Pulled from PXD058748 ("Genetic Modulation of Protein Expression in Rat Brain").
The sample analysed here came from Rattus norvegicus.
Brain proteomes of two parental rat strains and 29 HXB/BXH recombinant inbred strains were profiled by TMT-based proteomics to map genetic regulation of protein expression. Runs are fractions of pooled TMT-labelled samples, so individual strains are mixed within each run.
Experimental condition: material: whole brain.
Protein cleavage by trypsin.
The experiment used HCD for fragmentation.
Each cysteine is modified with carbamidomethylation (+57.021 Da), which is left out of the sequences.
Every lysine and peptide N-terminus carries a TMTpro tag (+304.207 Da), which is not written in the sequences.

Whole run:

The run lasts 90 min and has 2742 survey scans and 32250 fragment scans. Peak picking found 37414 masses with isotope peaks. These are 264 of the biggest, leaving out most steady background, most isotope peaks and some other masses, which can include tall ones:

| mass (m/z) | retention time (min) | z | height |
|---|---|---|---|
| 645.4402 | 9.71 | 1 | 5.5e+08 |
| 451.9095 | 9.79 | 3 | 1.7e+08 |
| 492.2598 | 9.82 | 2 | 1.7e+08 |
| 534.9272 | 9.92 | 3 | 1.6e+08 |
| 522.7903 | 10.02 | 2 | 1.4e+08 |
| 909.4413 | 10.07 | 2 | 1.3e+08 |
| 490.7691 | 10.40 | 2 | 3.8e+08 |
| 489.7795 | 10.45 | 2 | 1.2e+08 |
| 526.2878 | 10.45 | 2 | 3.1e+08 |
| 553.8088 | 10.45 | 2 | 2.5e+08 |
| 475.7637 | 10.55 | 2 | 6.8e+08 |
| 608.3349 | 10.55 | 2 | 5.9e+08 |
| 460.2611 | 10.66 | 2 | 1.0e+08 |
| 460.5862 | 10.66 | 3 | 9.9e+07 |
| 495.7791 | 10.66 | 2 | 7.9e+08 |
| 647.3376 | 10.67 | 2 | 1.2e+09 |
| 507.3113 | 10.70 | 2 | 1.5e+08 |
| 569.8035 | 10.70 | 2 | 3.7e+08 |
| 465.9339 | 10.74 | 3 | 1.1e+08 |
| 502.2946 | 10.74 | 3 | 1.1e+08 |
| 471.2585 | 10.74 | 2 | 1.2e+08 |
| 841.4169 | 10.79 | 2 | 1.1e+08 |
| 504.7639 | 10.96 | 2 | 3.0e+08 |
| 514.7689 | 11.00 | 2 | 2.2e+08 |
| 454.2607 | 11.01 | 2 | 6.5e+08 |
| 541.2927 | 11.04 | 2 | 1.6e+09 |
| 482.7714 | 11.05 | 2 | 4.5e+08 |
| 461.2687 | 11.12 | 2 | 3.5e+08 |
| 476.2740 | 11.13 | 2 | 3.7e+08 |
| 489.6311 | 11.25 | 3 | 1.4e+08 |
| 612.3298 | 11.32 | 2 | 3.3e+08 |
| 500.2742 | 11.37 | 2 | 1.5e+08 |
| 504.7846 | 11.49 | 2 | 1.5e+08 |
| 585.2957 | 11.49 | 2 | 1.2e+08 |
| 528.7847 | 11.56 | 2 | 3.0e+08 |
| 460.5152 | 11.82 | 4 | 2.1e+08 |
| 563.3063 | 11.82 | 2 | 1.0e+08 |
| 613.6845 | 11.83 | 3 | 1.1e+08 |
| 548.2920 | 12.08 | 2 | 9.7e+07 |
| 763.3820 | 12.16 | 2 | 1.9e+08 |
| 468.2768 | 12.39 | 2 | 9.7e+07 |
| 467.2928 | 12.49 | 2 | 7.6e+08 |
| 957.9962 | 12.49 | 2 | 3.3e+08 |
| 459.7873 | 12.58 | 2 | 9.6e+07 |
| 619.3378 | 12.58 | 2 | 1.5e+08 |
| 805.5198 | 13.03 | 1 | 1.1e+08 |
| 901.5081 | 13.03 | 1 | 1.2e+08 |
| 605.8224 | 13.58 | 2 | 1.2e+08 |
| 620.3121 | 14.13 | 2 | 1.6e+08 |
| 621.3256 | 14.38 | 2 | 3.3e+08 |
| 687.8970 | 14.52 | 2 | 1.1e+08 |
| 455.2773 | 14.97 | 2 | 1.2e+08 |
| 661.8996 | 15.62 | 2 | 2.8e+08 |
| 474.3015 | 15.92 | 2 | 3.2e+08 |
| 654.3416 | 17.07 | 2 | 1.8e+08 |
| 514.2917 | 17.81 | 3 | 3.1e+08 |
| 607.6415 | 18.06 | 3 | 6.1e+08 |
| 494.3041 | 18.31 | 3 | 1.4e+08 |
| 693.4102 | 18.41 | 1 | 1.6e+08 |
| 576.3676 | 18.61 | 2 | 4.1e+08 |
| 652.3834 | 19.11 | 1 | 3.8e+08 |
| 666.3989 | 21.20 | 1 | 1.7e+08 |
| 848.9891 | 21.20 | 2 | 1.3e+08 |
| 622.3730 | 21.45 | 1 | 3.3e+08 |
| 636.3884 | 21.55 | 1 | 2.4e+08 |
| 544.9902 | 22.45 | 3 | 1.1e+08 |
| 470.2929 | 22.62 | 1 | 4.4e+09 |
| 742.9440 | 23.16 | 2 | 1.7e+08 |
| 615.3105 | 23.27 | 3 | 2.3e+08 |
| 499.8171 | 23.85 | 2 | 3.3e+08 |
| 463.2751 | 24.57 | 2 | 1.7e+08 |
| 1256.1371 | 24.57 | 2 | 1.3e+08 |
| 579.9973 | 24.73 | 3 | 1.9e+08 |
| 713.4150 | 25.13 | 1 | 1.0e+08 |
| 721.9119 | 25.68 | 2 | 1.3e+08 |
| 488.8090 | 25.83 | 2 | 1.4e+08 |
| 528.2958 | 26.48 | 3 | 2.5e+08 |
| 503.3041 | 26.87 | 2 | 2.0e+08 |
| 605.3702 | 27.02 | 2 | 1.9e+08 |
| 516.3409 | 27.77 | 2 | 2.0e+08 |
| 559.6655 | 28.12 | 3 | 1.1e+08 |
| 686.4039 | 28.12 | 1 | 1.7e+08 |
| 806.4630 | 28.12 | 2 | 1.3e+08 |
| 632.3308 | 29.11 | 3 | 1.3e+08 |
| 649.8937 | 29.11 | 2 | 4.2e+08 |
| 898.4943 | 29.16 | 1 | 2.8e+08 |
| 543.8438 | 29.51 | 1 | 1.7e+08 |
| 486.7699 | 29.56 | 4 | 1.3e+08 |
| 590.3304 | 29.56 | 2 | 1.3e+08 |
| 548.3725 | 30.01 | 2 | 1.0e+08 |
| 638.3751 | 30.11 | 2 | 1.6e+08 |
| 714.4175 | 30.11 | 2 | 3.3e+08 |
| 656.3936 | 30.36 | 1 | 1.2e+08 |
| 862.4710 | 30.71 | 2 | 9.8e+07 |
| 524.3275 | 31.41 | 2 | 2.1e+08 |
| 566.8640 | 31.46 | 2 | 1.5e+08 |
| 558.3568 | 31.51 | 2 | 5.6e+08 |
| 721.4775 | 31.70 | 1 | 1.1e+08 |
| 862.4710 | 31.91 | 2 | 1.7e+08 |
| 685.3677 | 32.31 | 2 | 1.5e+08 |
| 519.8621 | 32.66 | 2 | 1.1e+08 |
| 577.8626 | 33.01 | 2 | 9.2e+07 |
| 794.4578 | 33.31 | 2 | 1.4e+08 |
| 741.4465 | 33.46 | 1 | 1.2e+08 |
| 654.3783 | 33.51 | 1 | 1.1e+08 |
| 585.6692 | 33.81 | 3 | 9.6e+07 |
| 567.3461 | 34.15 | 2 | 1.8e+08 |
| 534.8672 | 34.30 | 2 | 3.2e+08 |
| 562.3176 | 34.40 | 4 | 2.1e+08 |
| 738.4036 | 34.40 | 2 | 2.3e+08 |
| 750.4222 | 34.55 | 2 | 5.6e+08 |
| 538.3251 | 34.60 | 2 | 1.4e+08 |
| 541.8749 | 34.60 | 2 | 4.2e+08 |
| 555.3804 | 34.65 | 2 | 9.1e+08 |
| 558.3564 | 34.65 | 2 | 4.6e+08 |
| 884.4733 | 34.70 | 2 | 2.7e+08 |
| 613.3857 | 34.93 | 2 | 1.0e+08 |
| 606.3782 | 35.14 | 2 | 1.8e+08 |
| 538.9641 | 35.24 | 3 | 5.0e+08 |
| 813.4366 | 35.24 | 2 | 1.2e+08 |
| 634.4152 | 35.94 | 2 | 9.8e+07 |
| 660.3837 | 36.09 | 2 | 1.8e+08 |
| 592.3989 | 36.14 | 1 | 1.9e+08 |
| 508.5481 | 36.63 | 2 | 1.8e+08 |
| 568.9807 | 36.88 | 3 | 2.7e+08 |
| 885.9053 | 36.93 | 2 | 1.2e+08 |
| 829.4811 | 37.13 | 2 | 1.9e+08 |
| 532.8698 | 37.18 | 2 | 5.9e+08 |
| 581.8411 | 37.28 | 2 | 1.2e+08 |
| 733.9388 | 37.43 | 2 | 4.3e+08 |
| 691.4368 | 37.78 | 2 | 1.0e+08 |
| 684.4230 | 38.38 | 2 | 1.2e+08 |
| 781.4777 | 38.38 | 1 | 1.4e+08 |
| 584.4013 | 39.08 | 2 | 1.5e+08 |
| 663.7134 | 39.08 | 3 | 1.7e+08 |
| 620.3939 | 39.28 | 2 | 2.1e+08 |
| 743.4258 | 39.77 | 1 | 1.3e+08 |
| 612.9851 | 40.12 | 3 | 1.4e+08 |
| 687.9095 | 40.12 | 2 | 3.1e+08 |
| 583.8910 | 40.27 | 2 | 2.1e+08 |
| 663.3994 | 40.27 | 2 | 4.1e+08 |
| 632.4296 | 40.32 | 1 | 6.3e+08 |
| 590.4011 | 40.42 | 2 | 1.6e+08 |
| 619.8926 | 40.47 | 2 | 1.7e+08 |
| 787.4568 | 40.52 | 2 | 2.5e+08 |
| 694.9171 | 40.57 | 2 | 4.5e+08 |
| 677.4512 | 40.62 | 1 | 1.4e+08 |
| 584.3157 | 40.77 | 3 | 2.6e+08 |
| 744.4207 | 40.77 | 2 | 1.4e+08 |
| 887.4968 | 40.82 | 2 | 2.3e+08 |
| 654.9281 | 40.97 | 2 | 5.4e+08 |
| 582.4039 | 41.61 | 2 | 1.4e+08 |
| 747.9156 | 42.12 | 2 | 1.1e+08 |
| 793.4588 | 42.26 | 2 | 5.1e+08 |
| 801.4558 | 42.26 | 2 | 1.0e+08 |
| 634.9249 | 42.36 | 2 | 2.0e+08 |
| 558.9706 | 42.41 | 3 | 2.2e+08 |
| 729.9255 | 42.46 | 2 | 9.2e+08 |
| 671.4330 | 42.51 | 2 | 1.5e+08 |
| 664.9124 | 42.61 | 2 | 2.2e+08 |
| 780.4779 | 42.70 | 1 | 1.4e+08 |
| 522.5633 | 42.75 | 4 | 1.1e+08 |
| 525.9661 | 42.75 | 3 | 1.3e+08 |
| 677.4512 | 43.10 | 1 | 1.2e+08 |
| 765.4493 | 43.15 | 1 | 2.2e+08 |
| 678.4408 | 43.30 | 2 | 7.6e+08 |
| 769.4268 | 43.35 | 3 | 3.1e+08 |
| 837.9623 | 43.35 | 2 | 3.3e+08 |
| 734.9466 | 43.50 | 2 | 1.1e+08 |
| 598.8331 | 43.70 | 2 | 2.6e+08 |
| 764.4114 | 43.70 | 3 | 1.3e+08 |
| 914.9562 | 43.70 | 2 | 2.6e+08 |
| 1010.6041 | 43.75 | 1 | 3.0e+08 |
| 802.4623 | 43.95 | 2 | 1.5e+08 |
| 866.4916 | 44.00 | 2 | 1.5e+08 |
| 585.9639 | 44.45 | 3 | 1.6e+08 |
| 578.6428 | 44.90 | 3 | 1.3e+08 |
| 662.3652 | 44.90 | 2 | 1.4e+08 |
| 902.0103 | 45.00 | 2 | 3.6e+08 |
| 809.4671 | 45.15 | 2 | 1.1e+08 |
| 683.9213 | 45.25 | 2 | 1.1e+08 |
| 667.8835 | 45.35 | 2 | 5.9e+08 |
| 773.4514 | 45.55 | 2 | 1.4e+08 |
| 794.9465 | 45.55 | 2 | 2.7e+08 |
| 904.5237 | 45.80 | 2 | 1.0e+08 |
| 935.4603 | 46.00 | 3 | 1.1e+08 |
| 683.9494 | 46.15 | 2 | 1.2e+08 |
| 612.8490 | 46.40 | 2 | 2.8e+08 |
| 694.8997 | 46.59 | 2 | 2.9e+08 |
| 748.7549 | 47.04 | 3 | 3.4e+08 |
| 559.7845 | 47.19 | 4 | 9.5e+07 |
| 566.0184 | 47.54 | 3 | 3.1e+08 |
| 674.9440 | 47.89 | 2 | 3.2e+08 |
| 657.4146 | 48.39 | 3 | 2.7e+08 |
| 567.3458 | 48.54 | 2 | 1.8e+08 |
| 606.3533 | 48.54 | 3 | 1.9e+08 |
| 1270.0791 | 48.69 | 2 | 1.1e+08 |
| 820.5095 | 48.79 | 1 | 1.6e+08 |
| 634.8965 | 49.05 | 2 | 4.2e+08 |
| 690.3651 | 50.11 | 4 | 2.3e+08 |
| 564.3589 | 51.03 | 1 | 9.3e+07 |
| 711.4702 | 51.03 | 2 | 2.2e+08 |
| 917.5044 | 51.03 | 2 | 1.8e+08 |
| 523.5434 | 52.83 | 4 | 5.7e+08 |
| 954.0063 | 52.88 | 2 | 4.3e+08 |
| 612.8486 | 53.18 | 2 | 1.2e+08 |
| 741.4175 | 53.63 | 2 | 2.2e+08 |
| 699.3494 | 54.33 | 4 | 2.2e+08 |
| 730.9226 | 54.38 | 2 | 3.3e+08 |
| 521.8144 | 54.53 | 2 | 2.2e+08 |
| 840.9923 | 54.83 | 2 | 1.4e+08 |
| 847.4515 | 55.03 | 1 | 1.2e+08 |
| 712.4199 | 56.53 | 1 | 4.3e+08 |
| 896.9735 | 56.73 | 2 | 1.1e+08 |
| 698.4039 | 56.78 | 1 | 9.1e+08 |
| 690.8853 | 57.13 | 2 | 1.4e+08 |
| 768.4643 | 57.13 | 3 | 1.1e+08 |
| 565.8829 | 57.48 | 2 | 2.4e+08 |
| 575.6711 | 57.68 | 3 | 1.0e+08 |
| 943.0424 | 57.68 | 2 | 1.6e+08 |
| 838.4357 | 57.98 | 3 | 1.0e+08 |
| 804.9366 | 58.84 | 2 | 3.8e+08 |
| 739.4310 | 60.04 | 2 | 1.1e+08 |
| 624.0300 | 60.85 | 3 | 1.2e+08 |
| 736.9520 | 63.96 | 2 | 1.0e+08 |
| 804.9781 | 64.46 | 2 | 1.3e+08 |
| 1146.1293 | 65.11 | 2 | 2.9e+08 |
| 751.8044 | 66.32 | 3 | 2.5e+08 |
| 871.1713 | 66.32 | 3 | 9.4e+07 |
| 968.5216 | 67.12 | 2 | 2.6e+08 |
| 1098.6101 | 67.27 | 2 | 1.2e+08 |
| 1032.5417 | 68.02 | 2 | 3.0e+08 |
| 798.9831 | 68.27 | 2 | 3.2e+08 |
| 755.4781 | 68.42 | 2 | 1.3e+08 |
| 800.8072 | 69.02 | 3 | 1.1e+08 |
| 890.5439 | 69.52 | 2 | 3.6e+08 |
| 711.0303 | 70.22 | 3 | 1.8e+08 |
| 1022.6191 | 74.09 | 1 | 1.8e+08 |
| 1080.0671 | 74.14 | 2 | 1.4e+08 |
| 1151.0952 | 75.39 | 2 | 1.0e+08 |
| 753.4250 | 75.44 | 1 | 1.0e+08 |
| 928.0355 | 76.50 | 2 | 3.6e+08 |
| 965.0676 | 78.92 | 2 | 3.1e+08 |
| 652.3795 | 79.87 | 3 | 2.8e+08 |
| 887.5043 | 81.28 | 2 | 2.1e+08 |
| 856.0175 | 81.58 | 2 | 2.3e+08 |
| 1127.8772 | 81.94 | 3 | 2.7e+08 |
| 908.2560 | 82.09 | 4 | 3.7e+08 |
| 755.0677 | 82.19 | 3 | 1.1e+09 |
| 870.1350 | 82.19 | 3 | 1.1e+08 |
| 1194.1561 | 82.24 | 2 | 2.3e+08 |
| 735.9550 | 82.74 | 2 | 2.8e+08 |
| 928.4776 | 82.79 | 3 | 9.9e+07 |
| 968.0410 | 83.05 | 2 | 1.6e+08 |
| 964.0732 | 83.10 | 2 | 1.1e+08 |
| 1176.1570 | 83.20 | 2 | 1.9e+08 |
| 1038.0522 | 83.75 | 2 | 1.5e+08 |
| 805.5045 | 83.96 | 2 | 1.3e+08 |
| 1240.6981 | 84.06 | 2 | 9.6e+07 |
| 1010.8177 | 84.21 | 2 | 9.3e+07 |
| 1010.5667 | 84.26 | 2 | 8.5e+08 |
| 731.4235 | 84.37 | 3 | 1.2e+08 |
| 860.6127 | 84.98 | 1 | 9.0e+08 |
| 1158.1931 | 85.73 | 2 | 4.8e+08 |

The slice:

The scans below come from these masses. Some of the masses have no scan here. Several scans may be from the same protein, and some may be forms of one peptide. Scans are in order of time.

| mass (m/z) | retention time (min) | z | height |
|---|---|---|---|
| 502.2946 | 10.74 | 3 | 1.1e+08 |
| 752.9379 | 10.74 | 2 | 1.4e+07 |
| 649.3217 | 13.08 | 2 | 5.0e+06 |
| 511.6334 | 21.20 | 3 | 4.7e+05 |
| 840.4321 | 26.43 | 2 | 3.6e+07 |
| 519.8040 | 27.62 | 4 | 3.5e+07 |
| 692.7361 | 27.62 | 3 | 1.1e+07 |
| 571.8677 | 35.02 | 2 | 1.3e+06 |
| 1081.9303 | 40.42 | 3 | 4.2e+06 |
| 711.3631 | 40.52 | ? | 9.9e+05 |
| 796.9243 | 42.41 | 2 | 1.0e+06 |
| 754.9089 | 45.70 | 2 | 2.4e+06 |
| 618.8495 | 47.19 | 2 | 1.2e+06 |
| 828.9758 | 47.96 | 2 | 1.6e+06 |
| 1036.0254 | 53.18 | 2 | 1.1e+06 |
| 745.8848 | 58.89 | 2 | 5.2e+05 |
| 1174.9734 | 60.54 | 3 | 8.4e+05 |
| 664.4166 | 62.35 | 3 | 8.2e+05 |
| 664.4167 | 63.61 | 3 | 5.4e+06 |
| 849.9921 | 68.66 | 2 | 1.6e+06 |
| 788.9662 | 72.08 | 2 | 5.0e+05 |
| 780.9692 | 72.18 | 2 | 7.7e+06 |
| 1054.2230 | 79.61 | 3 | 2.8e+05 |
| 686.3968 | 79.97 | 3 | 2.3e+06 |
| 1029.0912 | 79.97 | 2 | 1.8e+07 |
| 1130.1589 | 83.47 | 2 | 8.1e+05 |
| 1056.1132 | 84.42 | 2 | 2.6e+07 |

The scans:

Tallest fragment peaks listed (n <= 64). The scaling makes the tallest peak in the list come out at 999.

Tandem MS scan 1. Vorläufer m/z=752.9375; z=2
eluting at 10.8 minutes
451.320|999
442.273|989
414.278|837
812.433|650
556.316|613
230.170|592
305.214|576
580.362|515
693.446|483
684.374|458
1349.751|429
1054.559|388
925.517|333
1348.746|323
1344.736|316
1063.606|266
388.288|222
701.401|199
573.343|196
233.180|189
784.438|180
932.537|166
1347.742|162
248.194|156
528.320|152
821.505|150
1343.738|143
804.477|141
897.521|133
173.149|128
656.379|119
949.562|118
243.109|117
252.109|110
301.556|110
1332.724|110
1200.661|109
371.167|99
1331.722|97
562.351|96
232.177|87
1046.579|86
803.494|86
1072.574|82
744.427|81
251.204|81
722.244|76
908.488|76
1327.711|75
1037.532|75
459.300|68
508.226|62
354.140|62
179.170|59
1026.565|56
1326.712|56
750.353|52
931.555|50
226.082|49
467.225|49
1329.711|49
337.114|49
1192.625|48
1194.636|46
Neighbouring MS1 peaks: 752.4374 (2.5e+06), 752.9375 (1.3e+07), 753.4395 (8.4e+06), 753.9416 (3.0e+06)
First choice: HNQQLEK
Probability correct: 0.99
Source protein: ERC protein 2 (Erc2, Q8K3M6)
Labelled peaks: 243.109 is int. NQ, 305.214 is cleaved tag, 371.167 is int. NQQ, 414.278 is a1, 442.273 is b1, 451.320 is y1, 528.320 is a2, 556.316 is b2, 562.351 is y2-H2O, 580.362 is y2, 656.379 is a3, 684.374 is b3, 693.446 is y3, 744.427 is prec-NH3++, 784.438 is a4, 803.494 is y4-H2O, 804.477 is y4-NH3, 812.433 is b4, 821.505 is y4, 897.521 is a5, 908.488 is b5-NH3, 925.517 is b5, 931.555 is y5-H2O, 932.537 is y5-NH3, 949.562 is y5, 1026.565 is a6, 1037.532 is b6-NH3, 1046.579 is y6-NH3, 1054.559 is b6, 1063.606 is y6

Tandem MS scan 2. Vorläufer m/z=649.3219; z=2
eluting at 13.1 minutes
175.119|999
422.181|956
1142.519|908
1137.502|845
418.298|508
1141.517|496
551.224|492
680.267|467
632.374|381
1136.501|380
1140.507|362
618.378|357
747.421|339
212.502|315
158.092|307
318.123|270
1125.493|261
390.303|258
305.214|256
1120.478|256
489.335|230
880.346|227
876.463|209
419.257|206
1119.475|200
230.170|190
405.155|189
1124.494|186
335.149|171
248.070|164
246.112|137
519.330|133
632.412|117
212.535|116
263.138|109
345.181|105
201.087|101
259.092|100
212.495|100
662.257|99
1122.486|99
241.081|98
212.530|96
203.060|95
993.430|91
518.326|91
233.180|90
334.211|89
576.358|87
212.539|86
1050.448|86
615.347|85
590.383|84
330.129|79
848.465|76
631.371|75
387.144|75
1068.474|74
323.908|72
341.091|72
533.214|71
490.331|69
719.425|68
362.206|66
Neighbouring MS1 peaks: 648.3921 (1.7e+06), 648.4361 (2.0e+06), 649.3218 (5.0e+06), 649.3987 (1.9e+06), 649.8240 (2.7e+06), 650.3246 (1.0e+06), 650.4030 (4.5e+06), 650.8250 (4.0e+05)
First choice: LAEEESCR
Probability correct: 0.99
Source protein: Golgi apparatus protein 1 (Glg1, Q62638)
Labelled peaks: 158.092 is y1-NH3, 175.119 is y1, 201.087 is int. AE, 241.081 is int. EE-H2O, 248.070 is int. SC, 259.092 is int. EE, 305.214 is cleaved tag, 318.123 is y2-NH3, 330.129 is int. AEE, 335.149 is y2, 390.303 is a1, 405.155 is y6++, 418.298 is b1, 422.181 is y3, 489.335 is b2, 533.214 is y4-H2O, 551.224 is y4, 590.383 is a3, 618.378 is b3, 662.257 is y5-H2O, 680.267 is y5, 719.425 is a4, 747.421 is b4, 848.465 is a5, 876.463 is b5, 880.346 is y7

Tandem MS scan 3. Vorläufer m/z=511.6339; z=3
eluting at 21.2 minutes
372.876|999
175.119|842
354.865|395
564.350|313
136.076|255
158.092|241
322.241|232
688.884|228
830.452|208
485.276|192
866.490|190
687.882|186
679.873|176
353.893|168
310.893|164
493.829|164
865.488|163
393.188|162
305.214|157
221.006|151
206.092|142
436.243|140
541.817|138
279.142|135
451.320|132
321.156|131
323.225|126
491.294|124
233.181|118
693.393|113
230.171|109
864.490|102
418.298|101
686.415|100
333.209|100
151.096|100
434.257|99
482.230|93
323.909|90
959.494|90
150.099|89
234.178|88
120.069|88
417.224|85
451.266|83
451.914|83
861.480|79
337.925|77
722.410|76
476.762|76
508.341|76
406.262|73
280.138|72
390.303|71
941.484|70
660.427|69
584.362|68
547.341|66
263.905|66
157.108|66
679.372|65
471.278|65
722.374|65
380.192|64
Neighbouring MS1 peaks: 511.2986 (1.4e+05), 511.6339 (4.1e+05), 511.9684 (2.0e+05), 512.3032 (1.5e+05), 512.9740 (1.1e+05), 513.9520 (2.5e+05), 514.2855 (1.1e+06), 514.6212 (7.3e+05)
First choice: IREHELLYR
Probability correct: 0.99
Source protein: MTCL family member 3 (Mtcl3, A0ABK0L8H3)
Labelled peaks: 136.076 is imm. Y, 157.108 is y1-H2O, 158.092 is y1-NH3, 175.119 is y1, 305.214 is cleaved tag, 321.156 is y2-NH3, 380.192 is int. HEL, 390.303 is a1, 418.298 is b1, 451.266 is y3, 476.762 is b5-NH3++, 485.276 is b5++, 541.817 is b6++, 564.350 is y4, 686.415 is b3-NH3, 693.393 is y5, 830.452 is y6, 941.484 is y7-H2O, 959.494 is y7

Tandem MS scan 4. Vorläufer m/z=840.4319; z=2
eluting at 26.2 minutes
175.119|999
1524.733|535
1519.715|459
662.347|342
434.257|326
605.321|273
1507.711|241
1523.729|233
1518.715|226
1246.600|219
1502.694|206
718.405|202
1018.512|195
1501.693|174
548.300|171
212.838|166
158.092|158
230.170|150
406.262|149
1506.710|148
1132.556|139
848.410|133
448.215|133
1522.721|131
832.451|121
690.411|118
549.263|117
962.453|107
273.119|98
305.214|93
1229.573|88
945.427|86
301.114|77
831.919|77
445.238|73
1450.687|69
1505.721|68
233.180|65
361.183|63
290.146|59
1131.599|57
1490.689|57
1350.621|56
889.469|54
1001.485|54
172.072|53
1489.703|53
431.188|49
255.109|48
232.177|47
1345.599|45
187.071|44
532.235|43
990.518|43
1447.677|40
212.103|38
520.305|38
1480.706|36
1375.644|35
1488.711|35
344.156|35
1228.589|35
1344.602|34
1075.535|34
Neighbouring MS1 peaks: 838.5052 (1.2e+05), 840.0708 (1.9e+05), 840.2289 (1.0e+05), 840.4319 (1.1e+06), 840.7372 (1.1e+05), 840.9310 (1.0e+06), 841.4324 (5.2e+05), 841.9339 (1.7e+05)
First choice: ENGINGELTSADR
Probability correct: 0.99
Source protein: Microtubule-associated protein 2 (Map2, P15146)
Labelled peaks: 158.092 is y1-NH3, 172.072 is int. NG, 175.119 is y1, 187.071 is int. GE, 273.119 is y2-NH3, 290.146 is y2, 301.114 is int. NGE, 305.214 is cleaved tag, 344.156 is y3-NH3, 361.183 is y3, 406.262 is a1, 431.188 is y4-NH3, 434.257 is b1, 448.215 is y4, 520.305 is a2, 532.235 is y5-NH3, 548.300 is b2, 549.263 is y5, 605.321 is b3, 662.347 is y6, 690.411 is a4, 718.405 is b4, 831.919 is prec-NH3++, 832.451 is b5, 848.410 is y8, 889.469 is b6, 945.427 is y9-NH3, 962.453 is y9, 990.518 is a7, 1001.485 is b7-NH3, 1018.512 is b7, 1075.535 is y10, 1131.599 is b8, 1132.556 is y11, 1228.589 is y12-H2O, 1229.573 is y12-NH3, 1246.600 is y12, 1488.711 is b12-NH3, 1489.703 is b12-NH3 M+1

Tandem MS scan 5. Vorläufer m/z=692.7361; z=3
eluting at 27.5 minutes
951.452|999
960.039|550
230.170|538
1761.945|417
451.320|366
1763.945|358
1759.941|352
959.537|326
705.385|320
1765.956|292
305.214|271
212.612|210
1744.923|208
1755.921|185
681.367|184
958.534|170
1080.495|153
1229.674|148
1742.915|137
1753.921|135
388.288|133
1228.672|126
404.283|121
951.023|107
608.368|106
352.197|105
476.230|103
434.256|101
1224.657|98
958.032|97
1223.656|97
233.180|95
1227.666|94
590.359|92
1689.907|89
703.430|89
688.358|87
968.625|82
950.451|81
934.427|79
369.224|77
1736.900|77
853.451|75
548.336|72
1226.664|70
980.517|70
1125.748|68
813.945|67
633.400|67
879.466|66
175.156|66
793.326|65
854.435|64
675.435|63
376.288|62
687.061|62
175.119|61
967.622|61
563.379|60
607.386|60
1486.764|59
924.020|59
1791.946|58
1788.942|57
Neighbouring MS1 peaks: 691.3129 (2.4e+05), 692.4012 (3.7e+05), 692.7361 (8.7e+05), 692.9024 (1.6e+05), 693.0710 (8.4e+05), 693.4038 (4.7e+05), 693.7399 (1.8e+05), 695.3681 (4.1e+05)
First choice: ERDMDELKK
Probability correct: 0.99
Source protein: Sodium/potassium-transporting ATPase subunit alpha-1 (Atp1a1, P06685)
Labelled peaks: 305.214 is cleaved tag, 434.256 is b1, 451.320 is y1, 476.230 is b5++, 563.379 is y4++, 590.359 is b2, 675.435 is int. ELK, 687.061 is prec-NH3+++, 688.358 is b3-NH3, 705.385 is b3, 934.427 is b5-NH3, 951.452 is b5, 1080.495 is b6, 1125.748 is y4

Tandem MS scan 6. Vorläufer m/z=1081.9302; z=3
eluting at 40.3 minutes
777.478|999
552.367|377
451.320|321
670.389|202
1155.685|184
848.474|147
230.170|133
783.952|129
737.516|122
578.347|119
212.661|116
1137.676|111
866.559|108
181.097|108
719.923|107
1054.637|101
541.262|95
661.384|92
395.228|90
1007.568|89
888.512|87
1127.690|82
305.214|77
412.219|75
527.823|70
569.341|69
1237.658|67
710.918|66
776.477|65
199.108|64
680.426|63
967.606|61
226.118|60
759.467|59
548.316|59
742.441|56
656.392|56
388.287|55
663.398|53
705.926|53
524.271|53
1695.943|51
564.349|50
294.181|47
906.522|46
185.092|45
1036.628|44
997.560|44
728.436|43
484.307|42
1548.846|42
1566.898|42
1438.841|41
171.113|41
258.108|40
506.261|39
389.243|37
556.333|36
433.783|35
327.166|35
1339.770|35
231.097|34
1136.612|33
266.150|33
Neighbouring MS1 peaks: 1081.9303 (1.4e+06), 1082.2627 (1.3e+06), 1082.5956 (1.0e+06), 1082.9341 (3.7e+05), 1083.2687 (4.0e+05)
First choice: KETSTPSVQEPTLTETEPQTK
Probability correct: 0.99
Source protein: Microtubule-associated protein 2 (Map2, P15146)
Labelled peaks: 171.113 is int. TP-CO, 181.097 is int. TP-H2O, 185.092 is int. PS, 199.108 is int. TP, 226.118 is int. PQ, 231.097 is int. ET, 258.108 is int. QE, 305.214 is cleaved tag, 327.166 is int. PQT, 389.243 is y4++, 412.219 is int. PSVQ, 433.783 is b2++, 451.320 is y1, 484.307 is b3++, 527.823 is b4++, 541.262 is int. PSVQE, 552.367 is y2, 569.341 is b5-H2O++, 578.347 is b5++, 661.384 is b7-H2O++, 663.398 is y3-NH3, 670.389 is b7++, 680.426 is y3, 710.918 is b8-H2O++, 719.923 is b8++, 737.516 is b1, 759.467 is y4-H2O, 777.478 is y4, 783.952 is b9++, 848.474 is b10++, 866.559 is b2, 888.512 is y5-H2O, 906.522 is y5, 967.606 is b3, 1007.568 is y6, 1036.628 is b4-H2O, 1054.637 is b4, 1127.690 is a5, 1136.612 is y7, 1137.676 is b5-H2O, 1155.685 is b5, 1237.658 is y8, 1339.770 is b7, 1438.841 is b8, 1548.846 is y11, 1566.898 is b9, 1695.943 is b10

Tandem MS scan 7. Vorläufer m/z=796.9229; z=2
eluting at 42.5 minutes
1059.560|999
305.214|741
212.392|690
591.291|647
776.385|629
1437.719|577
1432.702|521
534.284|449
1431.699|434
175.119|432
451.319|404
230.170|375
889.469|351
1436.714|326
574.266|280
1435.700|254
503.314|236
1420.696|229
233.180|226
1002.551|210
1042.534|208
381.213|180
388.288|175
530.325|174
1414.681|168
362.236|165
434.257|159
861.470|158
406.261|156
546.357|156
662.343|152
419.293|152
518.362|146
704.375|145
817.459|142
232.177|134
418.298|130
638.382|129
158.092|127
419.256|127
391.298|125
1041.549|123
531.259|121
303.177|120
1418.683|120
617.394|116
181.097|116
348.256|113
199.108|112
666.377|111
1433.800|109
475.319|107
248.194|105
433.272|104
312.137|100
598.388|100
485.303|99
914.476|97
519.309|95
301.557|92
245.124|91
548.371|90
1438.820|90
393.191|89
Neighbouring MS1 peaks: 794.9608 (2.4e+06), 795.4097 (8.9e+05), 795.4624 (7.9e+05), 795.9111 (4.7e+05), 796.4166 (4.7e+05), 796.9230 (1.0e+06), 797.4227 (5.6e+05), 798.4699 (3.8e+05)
First choice: GGDQNLLPTMSR
Probability correct: 0.99
Source protein: GRB10 interacting GYF protein 1 (Gigyf1, A0ABK0LD97)
Labelled peaks: 158.092 is y1-NH3, 175.119 is y1, 245.124 is y2-NH3, 305.214 is cleaved tag, 362.236 is b1, 393.191 is y3, 419.256 is b2, 534.284 is b3, 574.266 is y5-NH3, 591.291 is y5, 662.343 is b4, 704.375 is y6, 776.385 is b5, 817.459 is y7, 861.470 is a6, 889.469 is b6, 914.476 is y8-NH3, 1002.551 is b7, 1041.549 is y9-H2O, 1042.534 is y9-NH3, 1059.560 is y9

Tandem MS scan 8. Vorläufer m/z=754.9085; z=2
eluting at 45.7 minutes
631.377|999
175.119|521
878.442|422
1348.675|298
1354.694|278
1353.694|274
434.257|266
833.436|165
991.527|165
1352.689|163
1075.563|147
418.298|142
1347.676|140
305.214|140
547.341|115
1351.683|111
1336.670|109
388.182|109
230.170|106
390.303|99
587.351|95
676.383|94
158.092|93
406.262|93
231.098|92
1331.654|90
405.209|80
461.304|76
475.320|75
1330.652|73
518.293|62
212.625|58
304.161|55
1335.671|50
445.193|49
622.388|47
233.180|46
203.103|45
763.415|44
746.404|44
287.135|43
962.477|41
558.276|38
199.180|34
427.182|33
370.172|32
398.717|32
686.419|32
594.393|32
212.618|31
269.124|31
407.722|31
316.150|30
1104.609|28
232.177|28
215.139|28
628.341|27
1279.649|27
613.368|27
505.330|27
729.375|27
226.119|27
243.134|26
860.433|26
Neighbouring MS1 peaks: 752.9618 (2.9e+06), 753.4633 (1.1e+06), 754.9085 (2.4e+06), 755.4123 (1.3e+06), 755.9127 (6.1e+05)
First choice: ELESDLITER
Probability correct: 0.99
Source protein: Golgin subfamily A member 4 (Golga4, Q5U4E6)
Labelled peaks: 158.092 is y1-NH3, 175.119 is y1, 203.103 is int. TE-CO, 215.139 is int. IT, 231.098 is int. TE, 243.134 is int. LE, 287.135 is y2-NH3, 304.161 is y2, 305.214 is cleaved tag, 316.150 is int. SDL, 388.182 is y3-NH3, 405.209 is y3, 406.262 is a1, 434.257 is b1, 445.193 is int. LESD, 518.293 is y4, 547.341 is b2, 613.368 is y5-H2O, 631.377 is y5, 676.383 is b3, 729.375 is y6-NH3, 746.404 is y6, 763.415 is b4, 833.436 is y7, 860.433 is b5-H2O, 878.442 is b5, 962.477 is y8, 991.527 is b6, 1075.563 is y9, 1104.609 is b7

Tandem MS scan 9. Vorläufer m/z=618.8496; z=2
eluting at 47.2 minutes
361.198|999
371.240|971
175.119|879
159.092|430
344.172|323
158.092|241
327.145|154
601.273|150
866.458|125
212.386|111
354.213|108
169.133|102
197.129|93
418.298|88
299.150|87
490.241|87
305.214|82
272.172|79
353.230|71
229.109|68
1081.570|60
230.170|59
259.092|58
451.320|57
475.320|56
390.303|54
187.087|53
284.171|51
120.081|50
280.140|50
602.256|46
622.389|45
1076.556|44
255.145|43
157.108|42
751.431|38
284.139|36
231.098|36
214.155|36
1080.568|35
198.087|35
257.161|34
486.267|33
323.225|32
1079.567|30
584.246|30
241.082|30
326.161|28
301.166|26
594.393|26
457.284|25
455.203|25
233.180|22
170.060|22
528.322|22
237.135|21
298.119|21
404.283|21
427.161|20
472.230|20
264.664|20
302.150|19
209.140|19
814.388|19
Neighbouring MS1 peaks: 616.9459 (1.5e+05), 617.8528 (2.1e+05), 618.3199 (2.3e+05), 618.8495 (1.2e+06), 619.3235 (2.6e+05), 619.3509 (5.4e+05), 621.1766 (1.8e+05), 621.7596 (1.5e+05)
First choice: LGFEDPVR
Probability correct: 0.99
Source protein: PH domain leucine-rich repeat-containing protein phosphatase 2 (Phlpp2, D4A254)
Labelled peaks: 120.081 is imm. F, 157.108 is y1-H2O, 158.092 is y1-NH3, 169.133 is int. PV-CO, 175.119 is y1, 197.129 is int. PV, 257.161 is y2-NH3, 299.150 is y5-H2O++, 305.214 is cleaved tag, 353.230 is y3-H2O, 354.213 is y3-NH3, 371.240 is y3, 390.303 is a1, 418.298 is b1, 475.320 is b2, 486.267 is y4, 594.393 is a3, 622.389 is b3, 751.431 is b4, 866.458 is b5

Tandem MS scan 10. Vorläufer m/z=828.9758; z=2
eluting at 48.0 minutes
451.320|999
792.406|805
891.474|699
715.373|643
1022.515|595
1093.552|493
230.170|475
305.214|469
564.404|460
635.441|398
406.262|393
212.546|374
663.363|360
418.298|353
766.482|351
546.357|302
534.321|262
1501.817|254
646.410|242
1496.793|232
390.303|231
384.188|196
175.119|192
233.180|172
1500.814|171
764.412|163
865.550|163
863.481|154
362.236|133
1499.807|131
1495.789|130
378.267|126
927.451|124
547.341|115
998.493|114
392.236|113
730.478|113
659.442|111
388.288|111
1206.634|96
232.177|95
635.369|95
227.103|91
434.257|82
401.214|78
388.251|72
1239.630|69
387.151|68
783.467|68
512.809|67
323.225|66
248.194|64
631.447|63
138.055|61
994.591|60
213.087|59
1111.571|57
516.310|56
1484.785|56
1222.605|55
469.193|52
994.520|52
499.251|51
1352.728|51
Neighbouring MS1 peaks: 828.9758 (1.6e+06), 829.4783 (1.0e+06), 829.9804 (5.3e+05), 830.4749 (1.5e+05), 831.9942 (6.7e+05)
First choice: TQEEVMALK
Probability correct: 0.99
Source protein: ERC protein 2 (Erc2, Q8K3M6)
Labelled peaks: 305.214 is cleaved tag, 378.267 is a1, 387.151 is int. QEE, 406.262 is b1, 451.320 is y1, 516.310 is b2-H2O, 534.321 is b2, 564.404 is y2, 635.369 is a3, 635.441 is y3, 663.363 is b3, 764.412 is a4, 766.482 is y4, 792.406 is b4, 863.481 is a5, 865.550 is y5, 891.474 is b5, 994.520 is a6, 994.591 is y6, 1022.515 is b6, 1093.552 is b7, 1206.634 is b8
Probable second peptide in the scan: IQIAPDSGGLPER, 2+, precursor 828.97. Ions: 175.119 is y1, 401.214 is y3, 546.357 is b2, 659.442 is b3, 715.373 is y7, 730.478 is b4, 927.451 is y9, 998.493 is y10, 1111.571 is y11, 1239.630 is y12

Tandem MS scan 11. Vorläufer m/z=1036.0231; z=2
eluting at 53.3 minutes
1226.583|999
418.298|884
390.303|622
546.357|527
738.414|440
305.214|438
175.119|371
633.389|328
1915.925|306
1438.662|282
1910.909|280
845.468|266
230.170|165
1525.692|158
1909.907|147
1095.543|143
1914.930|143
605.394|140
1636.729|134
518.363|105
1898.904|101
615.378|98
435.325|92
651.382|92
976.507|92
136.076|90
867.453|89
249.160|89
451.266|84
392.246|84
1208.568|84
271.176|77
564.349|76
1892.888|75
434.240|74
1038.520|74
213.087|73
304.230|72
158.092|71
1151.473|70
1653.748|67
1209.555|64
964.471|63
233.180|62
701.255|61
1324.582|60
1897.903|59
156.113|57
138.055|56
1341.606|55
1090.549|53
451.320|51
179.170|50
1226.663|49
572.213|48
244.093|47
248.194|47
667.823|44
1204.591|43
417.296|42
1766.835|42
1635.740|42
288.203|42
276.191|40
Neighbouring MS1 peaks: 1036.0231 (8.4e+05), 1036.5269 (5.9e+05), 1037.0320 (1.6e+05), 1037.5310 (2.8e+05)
First choice: LQSPDMGGNESSIYLR
Probability correct: 0.99
Source protein: Isoform PACAP-R of Pituitary adenylate cyclase-activating polypeptide type I receptor (Adcyap1r1, P32215-5) (or a close relative)
Labelled peaks: 136.076 is imm. Y, 158.092 is y1-NH3, 175.119 is y1, 213.087 is int. PD, 244.093 is int. NE, 271.176 is y2-NH3, 288.203 is y2, 305.214 is cleaved tag, 390.303 is a1, 418.298 is b1, 434.240 is y3-NH3, 451.266 is y3, 518.363 is a2, 546.357 is b2, 564.349 is y4, 572.213 is int. PDMGGN, 605.394 is a3, 615.378 is b3-H2O, 633.389 is b3, 651.382 is y5, 738.414 is y6, 845.468 is b5, 867.453 is y7, 964.471 is y8-NH3, 976.507 is b6, 1038.520 is y9, 1090.549 is b8, 1095.543 is y10, 1204.591 is b9, 1208.568 is y11-H2O, 1209.555 is y11-NH3, 1226.583 is y11, 1324.582 is y12-NH3, 1341.606 is y12, 1438.662 is y13, 1525.692 is y14, 1635.740 is y15-H2O, 1636.729 is y15-NH3, 1653.748 is y15, 1766.835 is b14-NH3

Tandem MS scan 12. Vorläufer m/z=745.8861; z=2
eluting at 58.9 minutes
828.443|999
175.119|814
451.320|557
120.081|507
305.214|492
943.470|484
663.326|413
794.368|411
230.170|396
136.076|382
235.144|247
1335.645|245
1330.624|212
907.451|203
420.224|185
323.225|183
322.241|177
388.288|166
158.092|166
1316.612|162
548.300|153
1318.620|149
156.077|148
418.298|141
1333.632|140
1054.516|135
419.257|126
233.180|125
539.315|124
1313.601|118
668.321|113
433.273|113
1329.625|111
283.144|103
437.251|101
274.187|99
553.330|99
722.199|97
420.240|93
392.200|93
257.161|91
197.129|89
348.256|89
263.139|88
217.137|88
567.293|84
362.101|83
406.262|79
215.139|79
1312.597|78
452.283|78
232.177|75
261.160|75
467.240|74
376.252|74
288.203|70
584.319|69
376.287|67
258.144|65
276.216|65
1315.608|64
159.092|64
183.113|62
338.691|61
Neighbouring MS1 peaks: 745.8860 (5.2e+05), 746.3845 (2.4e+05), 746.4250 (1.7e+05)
First choice: QDDMLFYVR
Probability correct: 0.99
Source protein: Uncharacterized protein KIAA0930 homolog (Q4G008)
Labelled peaks: 120.081 is imm. F, 136.076 is imm. Y, 158.092 is y1-NH3, 175.119 is y1, 235.144 is int. YV-CO, 257.161 is y2-NH3, 261.160 is int. LF, 263.139 is int. YV, 274.187 is y2, 305.214 is cleaved tag, 362.101 is int. DDM, 392.200 is int. MLF, 420.224 is y3-NH3, 433.273 is b1, 437.251 is y3, 548.300 is b2, 567.293 is y4-NH3, 584.319 is y4, 663.326 is b3, 794.368 is b4, 828.443 is y6, 907.451 is b5, 943.470 is y7, 1054.516 is b6

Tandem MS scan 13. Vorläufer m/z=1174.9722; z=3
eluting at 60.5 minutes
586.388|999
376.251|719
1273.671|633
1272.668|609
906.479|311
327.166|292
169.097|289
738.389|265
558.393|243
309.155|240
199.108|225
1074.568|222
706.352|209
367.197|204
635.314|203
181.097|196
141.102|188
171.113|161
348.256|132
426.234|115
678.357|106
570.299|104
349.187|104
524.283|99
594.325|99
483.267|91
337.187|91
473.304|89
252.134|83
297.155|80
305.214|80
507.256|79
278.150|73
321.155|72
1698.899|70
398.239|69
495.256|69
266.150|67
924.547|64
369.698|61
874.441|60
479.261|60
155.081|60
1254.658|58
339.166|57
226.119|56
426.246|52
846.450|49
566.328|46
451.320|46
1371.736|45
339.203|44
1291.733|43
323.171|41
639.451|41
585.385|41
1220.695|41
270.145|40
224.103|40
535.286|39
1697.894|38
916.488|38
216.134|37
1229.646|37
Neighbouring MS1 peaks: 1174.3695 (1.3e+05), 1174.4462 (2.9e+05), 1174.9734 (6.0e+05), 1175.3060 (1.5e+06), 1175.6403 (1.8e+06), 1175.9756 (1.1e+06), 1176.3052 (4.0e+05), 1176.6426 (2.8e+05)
First choice: APLPPSGPAQAPAPTPAPTQVPTPAPAPASGPGPR
Probability correct: 0.90
Source protein: Contactin-associated protein 1 (Cntnap1, P97846)
Labelled peaks: 141.102 is int. PA-CO, 155.081 is int. GP, 169.097 is int. PA, 171.113 is int. PT-CO, 181.097 is int. PT-H2O, 199.108 is int. PT, 226.119 is int. GPA, 252.134 is int. PGP, 266.150 is int. PAP, 270.145 is int. APT, 297.155 is int. PAQ, 305.214 is cleaved tag, 309.155 is int. GPGP, 327.166 is int. PTQ, 337.187 is int. APAP, 339.166 is int. PPSG, 348.256 is a1, 367.197 is int. PAPT, 369.698 is y8++, 376.251 is b1, 426.234 is int. PTQV, 426.246 is y4, 473.304 is b2, 483.267 is y5, 495.256 is int. PAPTQ, 507.256 is int. PPSGPA, 535.286 is int. PAPTPA, 558.393 is a3, 570.299 is y6, 586.388 is b3, 594.325 is int. PAPTQV, 738.389 is y8, 906.479 is y10, 924.547 is b7, 1074.568 is y12, 1220.695 is b10, 1254.658 is y14-H2O, 1272.668 is y14, 1273.671 is y14 M+1, 1291.733 is b11, 1371.736 is y15, 1697.894 is y18, 1698.899 is y18 M+1

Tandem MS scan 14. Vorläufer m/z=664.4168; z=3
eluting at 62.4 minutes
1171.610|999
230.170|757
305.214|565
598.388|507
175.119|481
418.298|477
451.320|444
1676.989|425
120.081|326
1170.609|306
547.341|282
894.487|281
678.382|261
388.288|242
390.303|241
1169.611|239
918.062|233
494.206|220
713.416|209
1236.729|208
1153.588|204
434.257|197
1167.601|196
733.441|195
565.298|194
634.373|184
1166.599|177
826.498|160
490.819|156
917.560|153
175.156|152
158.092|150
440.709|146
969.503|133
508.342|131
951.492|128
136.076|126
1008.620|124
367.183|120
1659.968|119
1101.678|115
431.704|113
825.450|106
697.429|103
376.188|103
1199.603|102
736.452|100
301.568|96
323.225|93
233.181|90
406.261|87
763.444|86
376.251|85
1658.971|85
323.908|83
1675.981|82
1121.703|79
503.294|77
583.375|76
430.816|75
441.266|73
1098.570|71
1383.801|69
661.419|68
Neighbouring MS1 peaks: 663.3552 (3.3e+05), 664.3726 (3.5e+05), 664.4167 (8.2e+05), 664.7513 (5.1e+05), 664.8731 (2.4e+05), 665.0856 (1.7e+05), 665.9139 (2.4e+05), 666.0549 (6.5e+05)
First choice: IESVKLDFK
Probability correct: 0.99
Source protein: Microtubule-associated protein 2 (Map2, P15146)
Labelled peaks: 120.081 is imm. F, 305.214 is cleaved tag, 376.188 is int. LDF, 390.303 is a1, 418.298 is b1, 451.320 is y1, 547.341 is b2, 583.375 is b5++, 598.388 is y2, 634.373 is b3, 661.419 is int. KLD, 697.429 is b7++, 713.416 is y3, 733.441 is b4, 826.498 is y4

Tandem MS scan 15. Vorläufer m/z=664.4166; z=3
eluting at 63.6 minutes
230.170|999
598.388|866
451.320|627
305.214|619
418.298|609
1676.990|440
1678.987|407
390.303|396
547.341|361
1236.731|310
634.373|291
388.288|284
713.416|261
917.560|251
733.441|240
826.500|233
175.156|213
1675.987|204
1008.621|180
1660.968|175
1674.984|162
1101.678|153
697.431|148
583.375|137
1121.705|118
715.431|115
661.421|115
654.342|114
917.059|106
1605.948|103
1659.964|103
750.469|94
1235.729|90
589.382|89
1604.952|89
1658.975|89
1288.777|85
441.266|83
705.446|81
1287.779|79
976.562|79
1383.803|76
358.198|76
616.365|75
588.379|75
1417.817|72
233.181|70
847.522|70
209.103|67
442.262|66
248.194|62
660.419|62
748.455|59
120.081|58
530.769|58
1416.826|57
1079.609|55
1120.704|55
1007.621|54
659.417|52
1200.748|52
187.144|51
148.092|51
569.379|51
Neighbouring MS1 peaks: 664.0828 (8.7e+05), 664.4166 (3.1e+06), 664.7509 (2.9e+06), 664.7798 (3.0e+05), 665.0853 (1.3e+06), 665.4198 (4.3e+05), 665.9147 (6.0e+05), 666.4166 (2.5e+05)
The same precursor as scan 14. Recurring here: scan 14's b3, b4, b5++, b7++, y1, y2, y3 and y4.
First choice: IESVKLDFK
Probability correct: 0.99
Source protein: Microtubule-associated protein 2 (Map2, P15146)
Labelled peaks: 120.081 is imm. F, 305.214 is cleaved tag, 390.303 is a1, 418.298 is b1, 451.320 is y1, 547.341 is b2, 583.375 is b5++, 598.388 is y2, 616.365 is b3-H2O, 634.373 is b3, 661.421 is int. KLD, 697.431 is b7++, 705.446 is a4, 713.416 is y3, 715.431 is b4-H2O, 733.441 is b4, 748.455 is int. ESVK, 826.500 is y4

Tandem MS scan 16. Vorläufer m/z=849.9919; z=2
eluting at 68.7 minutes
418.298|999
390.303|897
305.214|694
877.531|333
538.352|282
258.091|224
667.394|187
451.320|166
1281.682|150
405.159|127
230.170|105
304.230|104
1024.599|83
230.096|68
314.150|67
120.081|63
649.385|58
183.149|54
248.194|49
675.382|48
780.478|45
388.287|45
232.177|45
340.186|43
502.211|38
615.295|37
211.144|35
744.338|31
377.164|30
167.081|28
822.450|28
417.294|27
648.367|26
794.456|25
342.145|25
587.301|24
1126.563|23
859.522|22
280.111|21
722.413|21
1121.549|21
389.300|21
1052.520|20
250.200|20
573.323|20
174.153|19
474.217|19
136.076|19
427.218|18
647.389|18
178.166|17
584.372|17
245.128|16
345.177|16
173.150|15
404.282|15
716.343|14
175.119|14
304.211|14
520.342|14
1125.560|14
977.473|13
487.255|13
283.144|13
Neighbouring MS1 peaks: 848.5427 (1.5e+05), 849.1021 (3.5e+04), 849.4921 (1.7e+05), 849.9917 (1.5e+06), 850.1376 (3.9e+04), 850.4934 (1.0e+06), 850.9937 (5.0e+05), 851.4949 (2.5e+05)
First choice: IPCFPIESK
Probability correct: 0.99
Source protein: Microtubule-associated protein 2 (Map2, P15146)
Labelled peaks: 120.081 is imm. F, 183.149 is int. PI-CO, 211.144 is int. PI, 230.096 is int. PC-CO, 245.128 is int. FP, 258.091 is int. PC, 305.214 is cleaved tag, 340.186 is int. PIE, 390.303 is a1, 405.159 is int. PCF, 418.298 is b1, 427.218 is int. PIES, 451.320 is y1, 487.255 is int. FPIE, 502.211 is int. PCFP, 520.342 is y2-H2O, 538.352 is y2, 615.295 is int. PCFPI, 647.389 is a3, 649.385 is y3-H2O, 667.394 is y3, 675.382 is b3, 744.338 is int. PCFPIE, 780.478 is y4, 794.456 is a4, 822.450 is b4, 859.522 is y5-H2O, 877.531 is y5, 1024.599 is y6, 1281.682 is y8

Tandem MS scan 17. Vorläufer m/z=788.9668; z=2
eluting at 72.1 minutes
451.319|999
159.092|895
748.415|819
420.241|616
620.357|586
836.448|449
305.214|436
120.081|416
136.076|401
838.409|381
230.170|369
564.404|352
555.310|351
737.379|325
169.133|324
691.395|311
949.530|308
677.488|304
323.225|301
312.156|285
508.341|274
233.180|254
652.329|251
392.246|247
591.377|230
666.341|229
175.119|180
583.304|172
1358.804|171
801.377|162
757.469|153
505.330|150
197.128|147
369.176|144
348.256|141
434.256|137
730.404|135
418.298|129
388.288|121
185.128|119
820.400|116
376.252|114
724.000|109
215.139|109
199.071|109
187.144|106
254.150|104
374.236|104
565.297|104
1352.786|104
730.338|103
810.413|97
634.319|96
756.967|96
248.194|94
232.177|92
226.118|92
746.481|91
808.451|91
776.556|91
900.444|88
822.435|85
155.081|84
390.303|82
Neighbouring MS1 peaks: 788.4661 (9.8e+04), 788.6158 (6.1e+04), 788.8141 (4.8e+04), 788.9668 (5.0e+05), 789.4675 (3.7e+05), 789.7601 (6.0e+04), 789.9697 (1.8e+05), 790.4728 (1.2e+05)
First choice: DYM[Oxidation]AVLIK
Probability correct: 0.99
Source protein: Contactin-associated protein 1 (Cntnap1, P97846)
Labelled peaks: 136.076 is imm. Y, 305.214 is cleaved tag, 392.246 is a1, 420.241 is b1, 451.319 is y1, 555.310 is a2, 564.404 is y2, 565.297 is b2-H2O, 583.304 is b2, 666.341 is b3-CH4SO, 677.488 is y3, 730.338 is b3, 737.379 is b4-CH4SO, 756.967 is prec-CH4SO++, 757.469 is prec-CH4SO++ M+1, 776.556 is y4, 801.377 is b4, 836.448 is b5-CH4SO, 900.444 is b5, 949.530 is b6-CH4SO

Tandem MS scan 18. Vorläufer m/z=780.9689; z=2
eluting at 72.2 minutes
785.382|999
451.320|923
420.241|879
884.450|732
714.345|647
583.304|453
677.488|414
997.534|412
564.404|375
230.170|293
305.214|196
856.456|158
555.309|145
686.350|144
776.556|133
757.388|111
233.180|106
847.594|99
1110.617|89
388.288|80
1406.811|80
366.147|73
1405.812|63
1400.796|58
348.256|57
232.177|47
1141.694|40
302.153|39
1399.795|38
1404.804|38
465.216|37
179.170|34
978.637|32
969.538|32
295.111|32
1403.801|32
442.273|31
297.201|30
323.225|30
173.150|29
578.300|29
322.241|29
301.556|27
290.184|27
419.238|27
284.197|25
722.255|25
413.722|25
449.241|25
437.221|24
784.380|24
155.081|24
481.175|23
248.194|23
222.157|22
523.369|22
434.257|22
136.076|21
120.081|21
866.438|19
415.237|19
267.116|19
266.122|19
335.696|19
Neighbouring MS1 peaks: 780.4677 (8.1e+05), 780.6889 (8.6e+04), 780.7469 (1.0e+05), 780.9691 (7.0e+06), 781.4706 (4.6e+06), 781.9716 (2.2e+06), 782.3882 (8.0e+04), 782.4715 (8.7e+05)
Compared with scan 17, the neutral mass is about 16.00 Da lighter. Recurring here: scan 17's b1, b2, y1, y2, y3 and y4. Moved by the same mass: scan 17's b3 to 714.345, b4 to 785.382, b5 to 884.450.
First choice: DYMAVLIK
Probability correct: 0.99
Source protein: Contactin-associated protein 1 (Cntnap1, P97846)
Labelled peaks: 136.076 is imm. Y, 267.116 is int. YM-CO, 284.197 is int. AVL, 295.111 is int. YM, 302.153 is int. MAV, 305.214 is cleaved tag, 366.147 is int. YMA, 415.237 is int. MAVL, 420.241 is b1, 451.320 is y1, 465.216 is int. YMAV, 555.309 is a2, 564.404 is y2, 583.304 is b2, 677.488 is y3, 686.350 is a3, 714.345 is b3, 757.388 is a4, 776.556 is y4, 785.382 is b4, 847.594 is y5, 856.456 is a5, 866.438 is b5-H2O, 884.450 is b5, 969.538 is a6, 978.637 is y6, 997.534 is b6, 1110.617 is b7, 1141.694 is y7

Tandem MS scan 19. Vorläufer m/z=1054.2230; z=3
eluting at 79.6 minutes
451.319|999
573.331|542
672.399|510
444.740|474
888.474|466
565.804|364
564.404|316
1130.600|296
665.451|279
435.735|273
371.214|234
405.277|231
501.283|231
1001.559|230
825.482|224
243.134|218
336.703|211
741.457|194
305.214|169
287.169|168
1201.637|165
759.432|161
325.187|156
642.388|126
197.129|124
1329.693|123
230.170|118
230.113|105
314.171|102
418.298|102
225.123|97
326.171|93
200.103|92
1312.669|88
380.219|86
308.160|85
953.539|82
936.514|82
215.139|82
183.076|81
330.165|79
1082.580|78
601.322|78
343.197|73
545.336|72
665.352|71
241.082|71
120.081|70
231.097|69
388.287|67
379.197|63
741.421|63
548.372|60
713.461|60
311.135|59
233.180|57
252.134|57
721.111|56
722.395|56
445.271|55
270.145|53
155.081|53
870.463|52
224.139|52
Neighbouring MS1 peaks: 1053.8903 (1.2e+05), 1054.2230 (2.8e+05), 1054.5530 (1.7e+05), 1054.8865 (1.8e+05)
First choice: M[Oxidation]GQVSELEAQLTQLTEEQCTLK
Probability correct: 0.90
Source protein: Golgin subfamily A member 4 (Golga4, Q5U4E6)
Labelled peaks: 305.214 is cleaved tag, 314.171 is int. LEA, 325.187 is int. QLT-H2O, 330.165 is int. SEL, 343.197 is int. QLT, 445.271 is b2-CH4SO, 451.319 is y1, 564.404 is y2, 573.331 is b3-CH4SO, 665.451 is y3, 672.399 is b4-CH4SO, 759.432 is b5-CH4SO, 825.482 is y4, 888.474 is b6-CH4SO, 936.514 is y5-NH3, 953.539 is y5, 1001.559 is b7-CH4SO, 1082.580 is y6, 1130.600 is b8-CH4SO, 1201.637 is b9-CH4SO, 1312.669 is y8, 1329.693 is b10-CH4SO

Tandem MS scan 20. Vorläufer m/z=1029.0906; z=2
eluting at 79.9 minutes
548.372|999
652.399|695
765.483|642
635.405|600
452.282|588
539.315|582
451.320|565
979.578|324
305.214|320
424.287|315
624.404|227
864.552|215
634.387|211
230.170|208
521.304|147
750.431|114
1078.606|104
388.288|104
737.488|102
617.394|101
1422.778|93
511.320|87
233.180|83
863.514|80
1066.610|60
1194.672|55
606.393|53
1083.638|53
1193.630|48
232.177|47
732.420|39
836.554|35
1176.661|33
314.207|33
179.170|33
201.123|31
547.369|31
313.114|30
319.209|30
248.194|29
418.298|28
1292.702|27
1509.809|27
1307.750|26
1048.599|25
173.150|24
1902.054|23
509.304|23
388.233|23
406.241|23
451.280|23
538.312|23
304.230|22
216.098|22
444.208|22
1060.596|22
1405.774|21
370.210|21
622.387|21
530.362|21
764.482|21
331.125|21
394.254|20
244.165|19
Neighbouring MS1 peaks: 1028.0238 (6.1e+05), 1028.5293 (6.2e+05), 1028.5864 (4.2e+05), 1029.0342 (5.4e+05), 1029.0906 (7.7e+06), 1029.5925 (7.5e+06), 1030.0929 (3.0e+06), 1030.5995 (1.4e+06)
First choice: FSLLVDSQLDSPK
Probability correct: 0.99
Source protein: Contactin-associated protein 1 (Cntnap1, P97846)
Labelled peaks: 201.123 is int. SL, 216.098 is int. SQ, 305.214 is cleaved tag, 313.114 is int. DSQ-H2O, 314.207 is int. SLL, 331.125 is int. DSQ, 424.287 is a1, 444.208 is int. DSQL, 451.320 is y1, 452.282 is b1, 511.320 is a2, 521.304 is b2-H2O, 530.362 is y2-H2O, 539.315 is b2, 548.372 is y2, 617.394 is y3-H2O, 624.404 is a3, 634.387 is b3-H2O, 635.405 is y3, 652.399 is b3, 732.420 is y4-H2O, 737.488 is a4, 750.431 is y4, 765.483 is b4, 836.554 is a5, 863.514 is y5, 864.552 is b5, 979.578 is b6, 1048.599 is b7-H2O, 1060.596 is y7-H2O, 1066.610 is b7, 1078.606 is y7, 1176.661 is b8-H2O, 1193.630 is y8, 1194.672 is b8, 1292.702 is y9, 1307.750 is b9, 1405.774 is y10, 1422.778 is b10, 1509.809 is b11

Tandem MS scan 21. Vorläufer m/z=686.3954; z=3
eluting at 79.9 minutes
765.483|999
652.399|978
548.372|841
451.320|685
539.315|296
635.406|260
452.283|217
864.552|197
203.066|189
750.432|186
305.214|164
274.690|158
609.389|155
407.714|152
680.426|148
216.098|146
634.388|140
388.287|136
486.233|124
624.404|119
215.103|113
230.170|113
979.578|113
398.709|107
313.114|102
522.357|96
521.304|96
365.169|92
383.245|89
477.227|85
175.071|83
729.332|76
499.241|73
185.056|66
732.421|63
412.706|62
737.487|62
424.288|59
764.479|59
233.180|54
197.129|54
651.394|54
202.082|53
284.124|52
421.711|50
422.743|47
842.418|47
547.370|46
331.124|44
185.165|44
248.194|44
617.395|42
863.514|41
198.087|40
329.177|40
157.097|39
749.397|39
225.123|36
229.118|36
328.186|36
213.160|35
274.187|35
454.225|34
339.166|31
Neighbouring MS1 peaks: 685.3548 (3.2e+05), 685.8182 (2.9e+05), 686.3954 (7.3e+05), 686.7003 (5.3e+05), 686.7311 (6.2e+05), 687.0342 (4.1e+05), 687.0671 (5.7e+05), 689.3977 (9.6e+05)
The same neutral mass as scan 20, in a different charge state and at about the same time. Recurring here: scan 20's b4, b5, b6, y1, y2, y3, y4 and y5.
First choice: FSLLVDSQLDSPK
Probability correct: 0.99
Source protein: Contactin-associated protein 1 (Cntnap1, P97846)
Labelled peaks: 175.071 is int. DS-CO, 185.056 is int. DS-H2O, 185.165 is int. LV-CO, 198.087 is int. SQ-H2O, 203.066 is int. DS, 213.160 is int. LV, 215.103 is int. VD, 216.098 is int. SQ, 229.118 is int. LD, 274.690 is y2++, 305.214 is cleaved tag, 313.114 is int. DSQ-H2O, 328.186 is int. LVD, 331.124 is int. DSQ, 424.288 is a1, 451.320 is y1, 452.283 is b1, 521.304 is b2-H2O, 539.315 is b2, 548.372 is y2, 617.395 is y3-H2O, 624.404 is a3, 634.388 is b3-H2O, 635.406 is y3, 652.399 is b3, 732.421 is y4-H2O, 737.487 is a4, 750.432 is y4, 765.483 is b4, 863.514 is y5, 864.552 is b5, 979.578 is b6

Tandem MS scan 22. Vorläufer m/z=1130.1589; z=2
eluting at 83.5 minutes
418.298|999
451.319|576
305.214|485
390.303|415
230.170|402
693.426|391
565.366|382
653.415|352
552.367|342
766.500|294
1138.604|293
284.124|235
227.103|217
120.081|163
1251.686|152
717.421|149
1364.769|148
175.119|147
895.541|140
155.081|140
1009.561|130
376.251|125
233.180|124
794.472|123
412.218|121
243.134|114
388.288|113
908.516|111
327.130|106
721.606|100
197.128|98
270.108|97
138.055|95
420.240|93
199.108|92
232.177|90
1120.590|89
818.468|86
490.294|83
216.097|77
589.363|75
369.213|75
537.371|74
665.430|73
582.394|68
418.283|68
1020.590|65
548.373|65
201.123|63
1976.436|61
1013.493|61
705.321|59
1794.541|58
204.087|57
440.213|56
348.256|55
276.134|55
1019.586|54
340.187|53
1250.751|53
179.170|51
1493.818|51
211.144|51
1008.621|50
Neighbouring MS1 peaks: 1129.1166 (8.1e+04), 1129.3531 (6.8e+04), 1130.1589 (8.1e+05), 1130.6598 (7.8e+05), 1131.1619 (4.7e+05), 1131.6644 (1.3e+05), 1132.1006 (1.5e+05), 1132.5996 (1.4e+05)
First choice: LFQTNTELLELTTK
Probability correct: 0.99
Source protein: Phospholipid-transporting ATPase (Atp11c, D3ZFC5)
Labelled peaks: 120.081 is imm. F, 216.097 is int. TN, 243.134 is int. EL, 276.134 is int. FQ, 305.214 is cleaved tag, 390.303 is a1, 418.298 is b1, 451.319 is y1, 537.371 is a2, 552.367 is y2, 565.366 is b2, 653.415 is y3, 665.430 is a3, 693.426 is b3, 766.500 is y4, 794.472 is b4, 895.541 is y5, 908.516 is b5, 1008.621 is y6, 1009.561 is b6, 1120.590 is b7-H2O, 1138.604 is b7, 1250.751 is y8, 1251.686 is b8, 1364.769 is b9, 1493.818 is b10

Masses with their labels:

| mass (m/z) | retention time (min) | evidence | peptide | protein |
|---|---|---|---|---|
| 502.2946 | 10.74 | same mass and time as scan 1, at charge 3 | HNQQLEK | Erc2 |
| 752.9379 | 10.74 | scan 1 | HNQQLEK | Erc2 |
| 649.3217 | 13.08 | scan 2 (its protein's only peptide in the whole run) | LAEEESCR | Glg1 (rests on one peptide) |
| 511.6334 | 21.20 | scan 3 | IREHELLYR | Mtcl3 |
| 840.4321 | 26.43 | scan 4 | ENGINGELTSADR | Map2 |
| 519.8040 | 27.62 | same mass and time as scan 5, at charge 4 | ERDMDELKK | Atp1a1 |
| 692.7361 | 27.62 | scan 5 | ERDMDELKK | Atp1a1 |
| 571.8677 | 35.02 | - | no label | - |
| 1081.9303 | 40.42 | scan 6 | KETSTPSVQEPTLTETEPQTK | Map2 |
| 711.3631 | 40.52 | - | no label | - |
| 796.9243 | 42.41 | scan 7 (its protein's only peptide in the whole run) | GGDQNLLPTMSR | Gigyf1 (rests on one peptide) |
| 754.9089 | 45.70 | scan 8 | ELESDLITER | Golga4 |
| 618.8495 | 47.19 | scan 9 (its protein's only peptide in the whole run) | LGFEDPVR | Phlpp2 (rests on one peptide) |
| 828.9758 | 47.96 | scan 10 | TQEEVMALK | Erc2 |
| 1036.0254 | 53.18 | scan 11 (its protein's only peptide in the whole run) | LQSPDMGGNESSIYLR | Adcyap1r1 (or a close relative) (rests on one peptide) |
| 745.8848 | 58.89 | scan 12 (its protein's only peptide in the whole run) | QDDMLFYVR | Uncharacterized protein KIAA0930 homolog (Q4G008) (rests on one peptide) |
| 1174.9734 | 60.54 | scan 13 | APLPPSGPAQAPAPTPAPTQVPTPAPAPASGPGPR | Cntnap1 |
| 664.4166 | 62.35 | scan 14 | IESVKLDFK | Map2 |
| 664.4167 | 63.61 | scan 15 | IESVKLDFK | Map2 |
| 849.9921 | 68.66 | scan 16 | IPCFPIESK | Map2 |
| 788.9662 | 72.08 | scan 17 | DYM[Oxidation]AVLIK | Cntnap1 |
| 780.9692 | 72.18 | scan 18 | DYMAVLIK | Cntnap1 |
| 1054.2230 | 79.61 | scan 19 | M[Oxidation]GQVSELEAQLTQLTEEQCTLK | Golga4 |
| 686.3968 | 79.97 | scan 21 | FSLLVDSQLDSPK | Cntnap1 |
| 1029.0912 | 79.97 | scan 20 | FSLLVDSQLDSPK | Cntnap1 |
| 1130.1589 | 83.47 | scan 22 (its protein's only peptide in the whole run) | LFQTNTELLELTTK | Atp11c (rests on one peptide) |
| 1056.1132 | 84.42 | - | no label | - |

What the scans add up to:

- Scans 1 and 10: 2 peptides of ERC protein 2 (Erc2, Q8K3M6). These scans cover residues 770-776 and 883-891 of its 957 residues.
- Scans 4, 6, 14, 15 and 16: 4 peptides of Microtubule-associated protein 2 (Map2, P15146). These scans cover residues 72-84, 421-441, 759-767 and 1759-1767 of its 1861 residues.
- Scans 8 and 19: 2 peptides of Golgin subfamily A member 4 (Golga4, Q5U4E6). These scans cover residues 1309-1330 and 1889-1898 of its 2259 residues.
- Scans 13, 17, 18, 20 and 21: 3 peptides of Contactin-associated protein 1 (Cntnap1, P97846). These scans cover residues 1107-1114, 1170-1182 and 1333-1367 of its 1381 residues.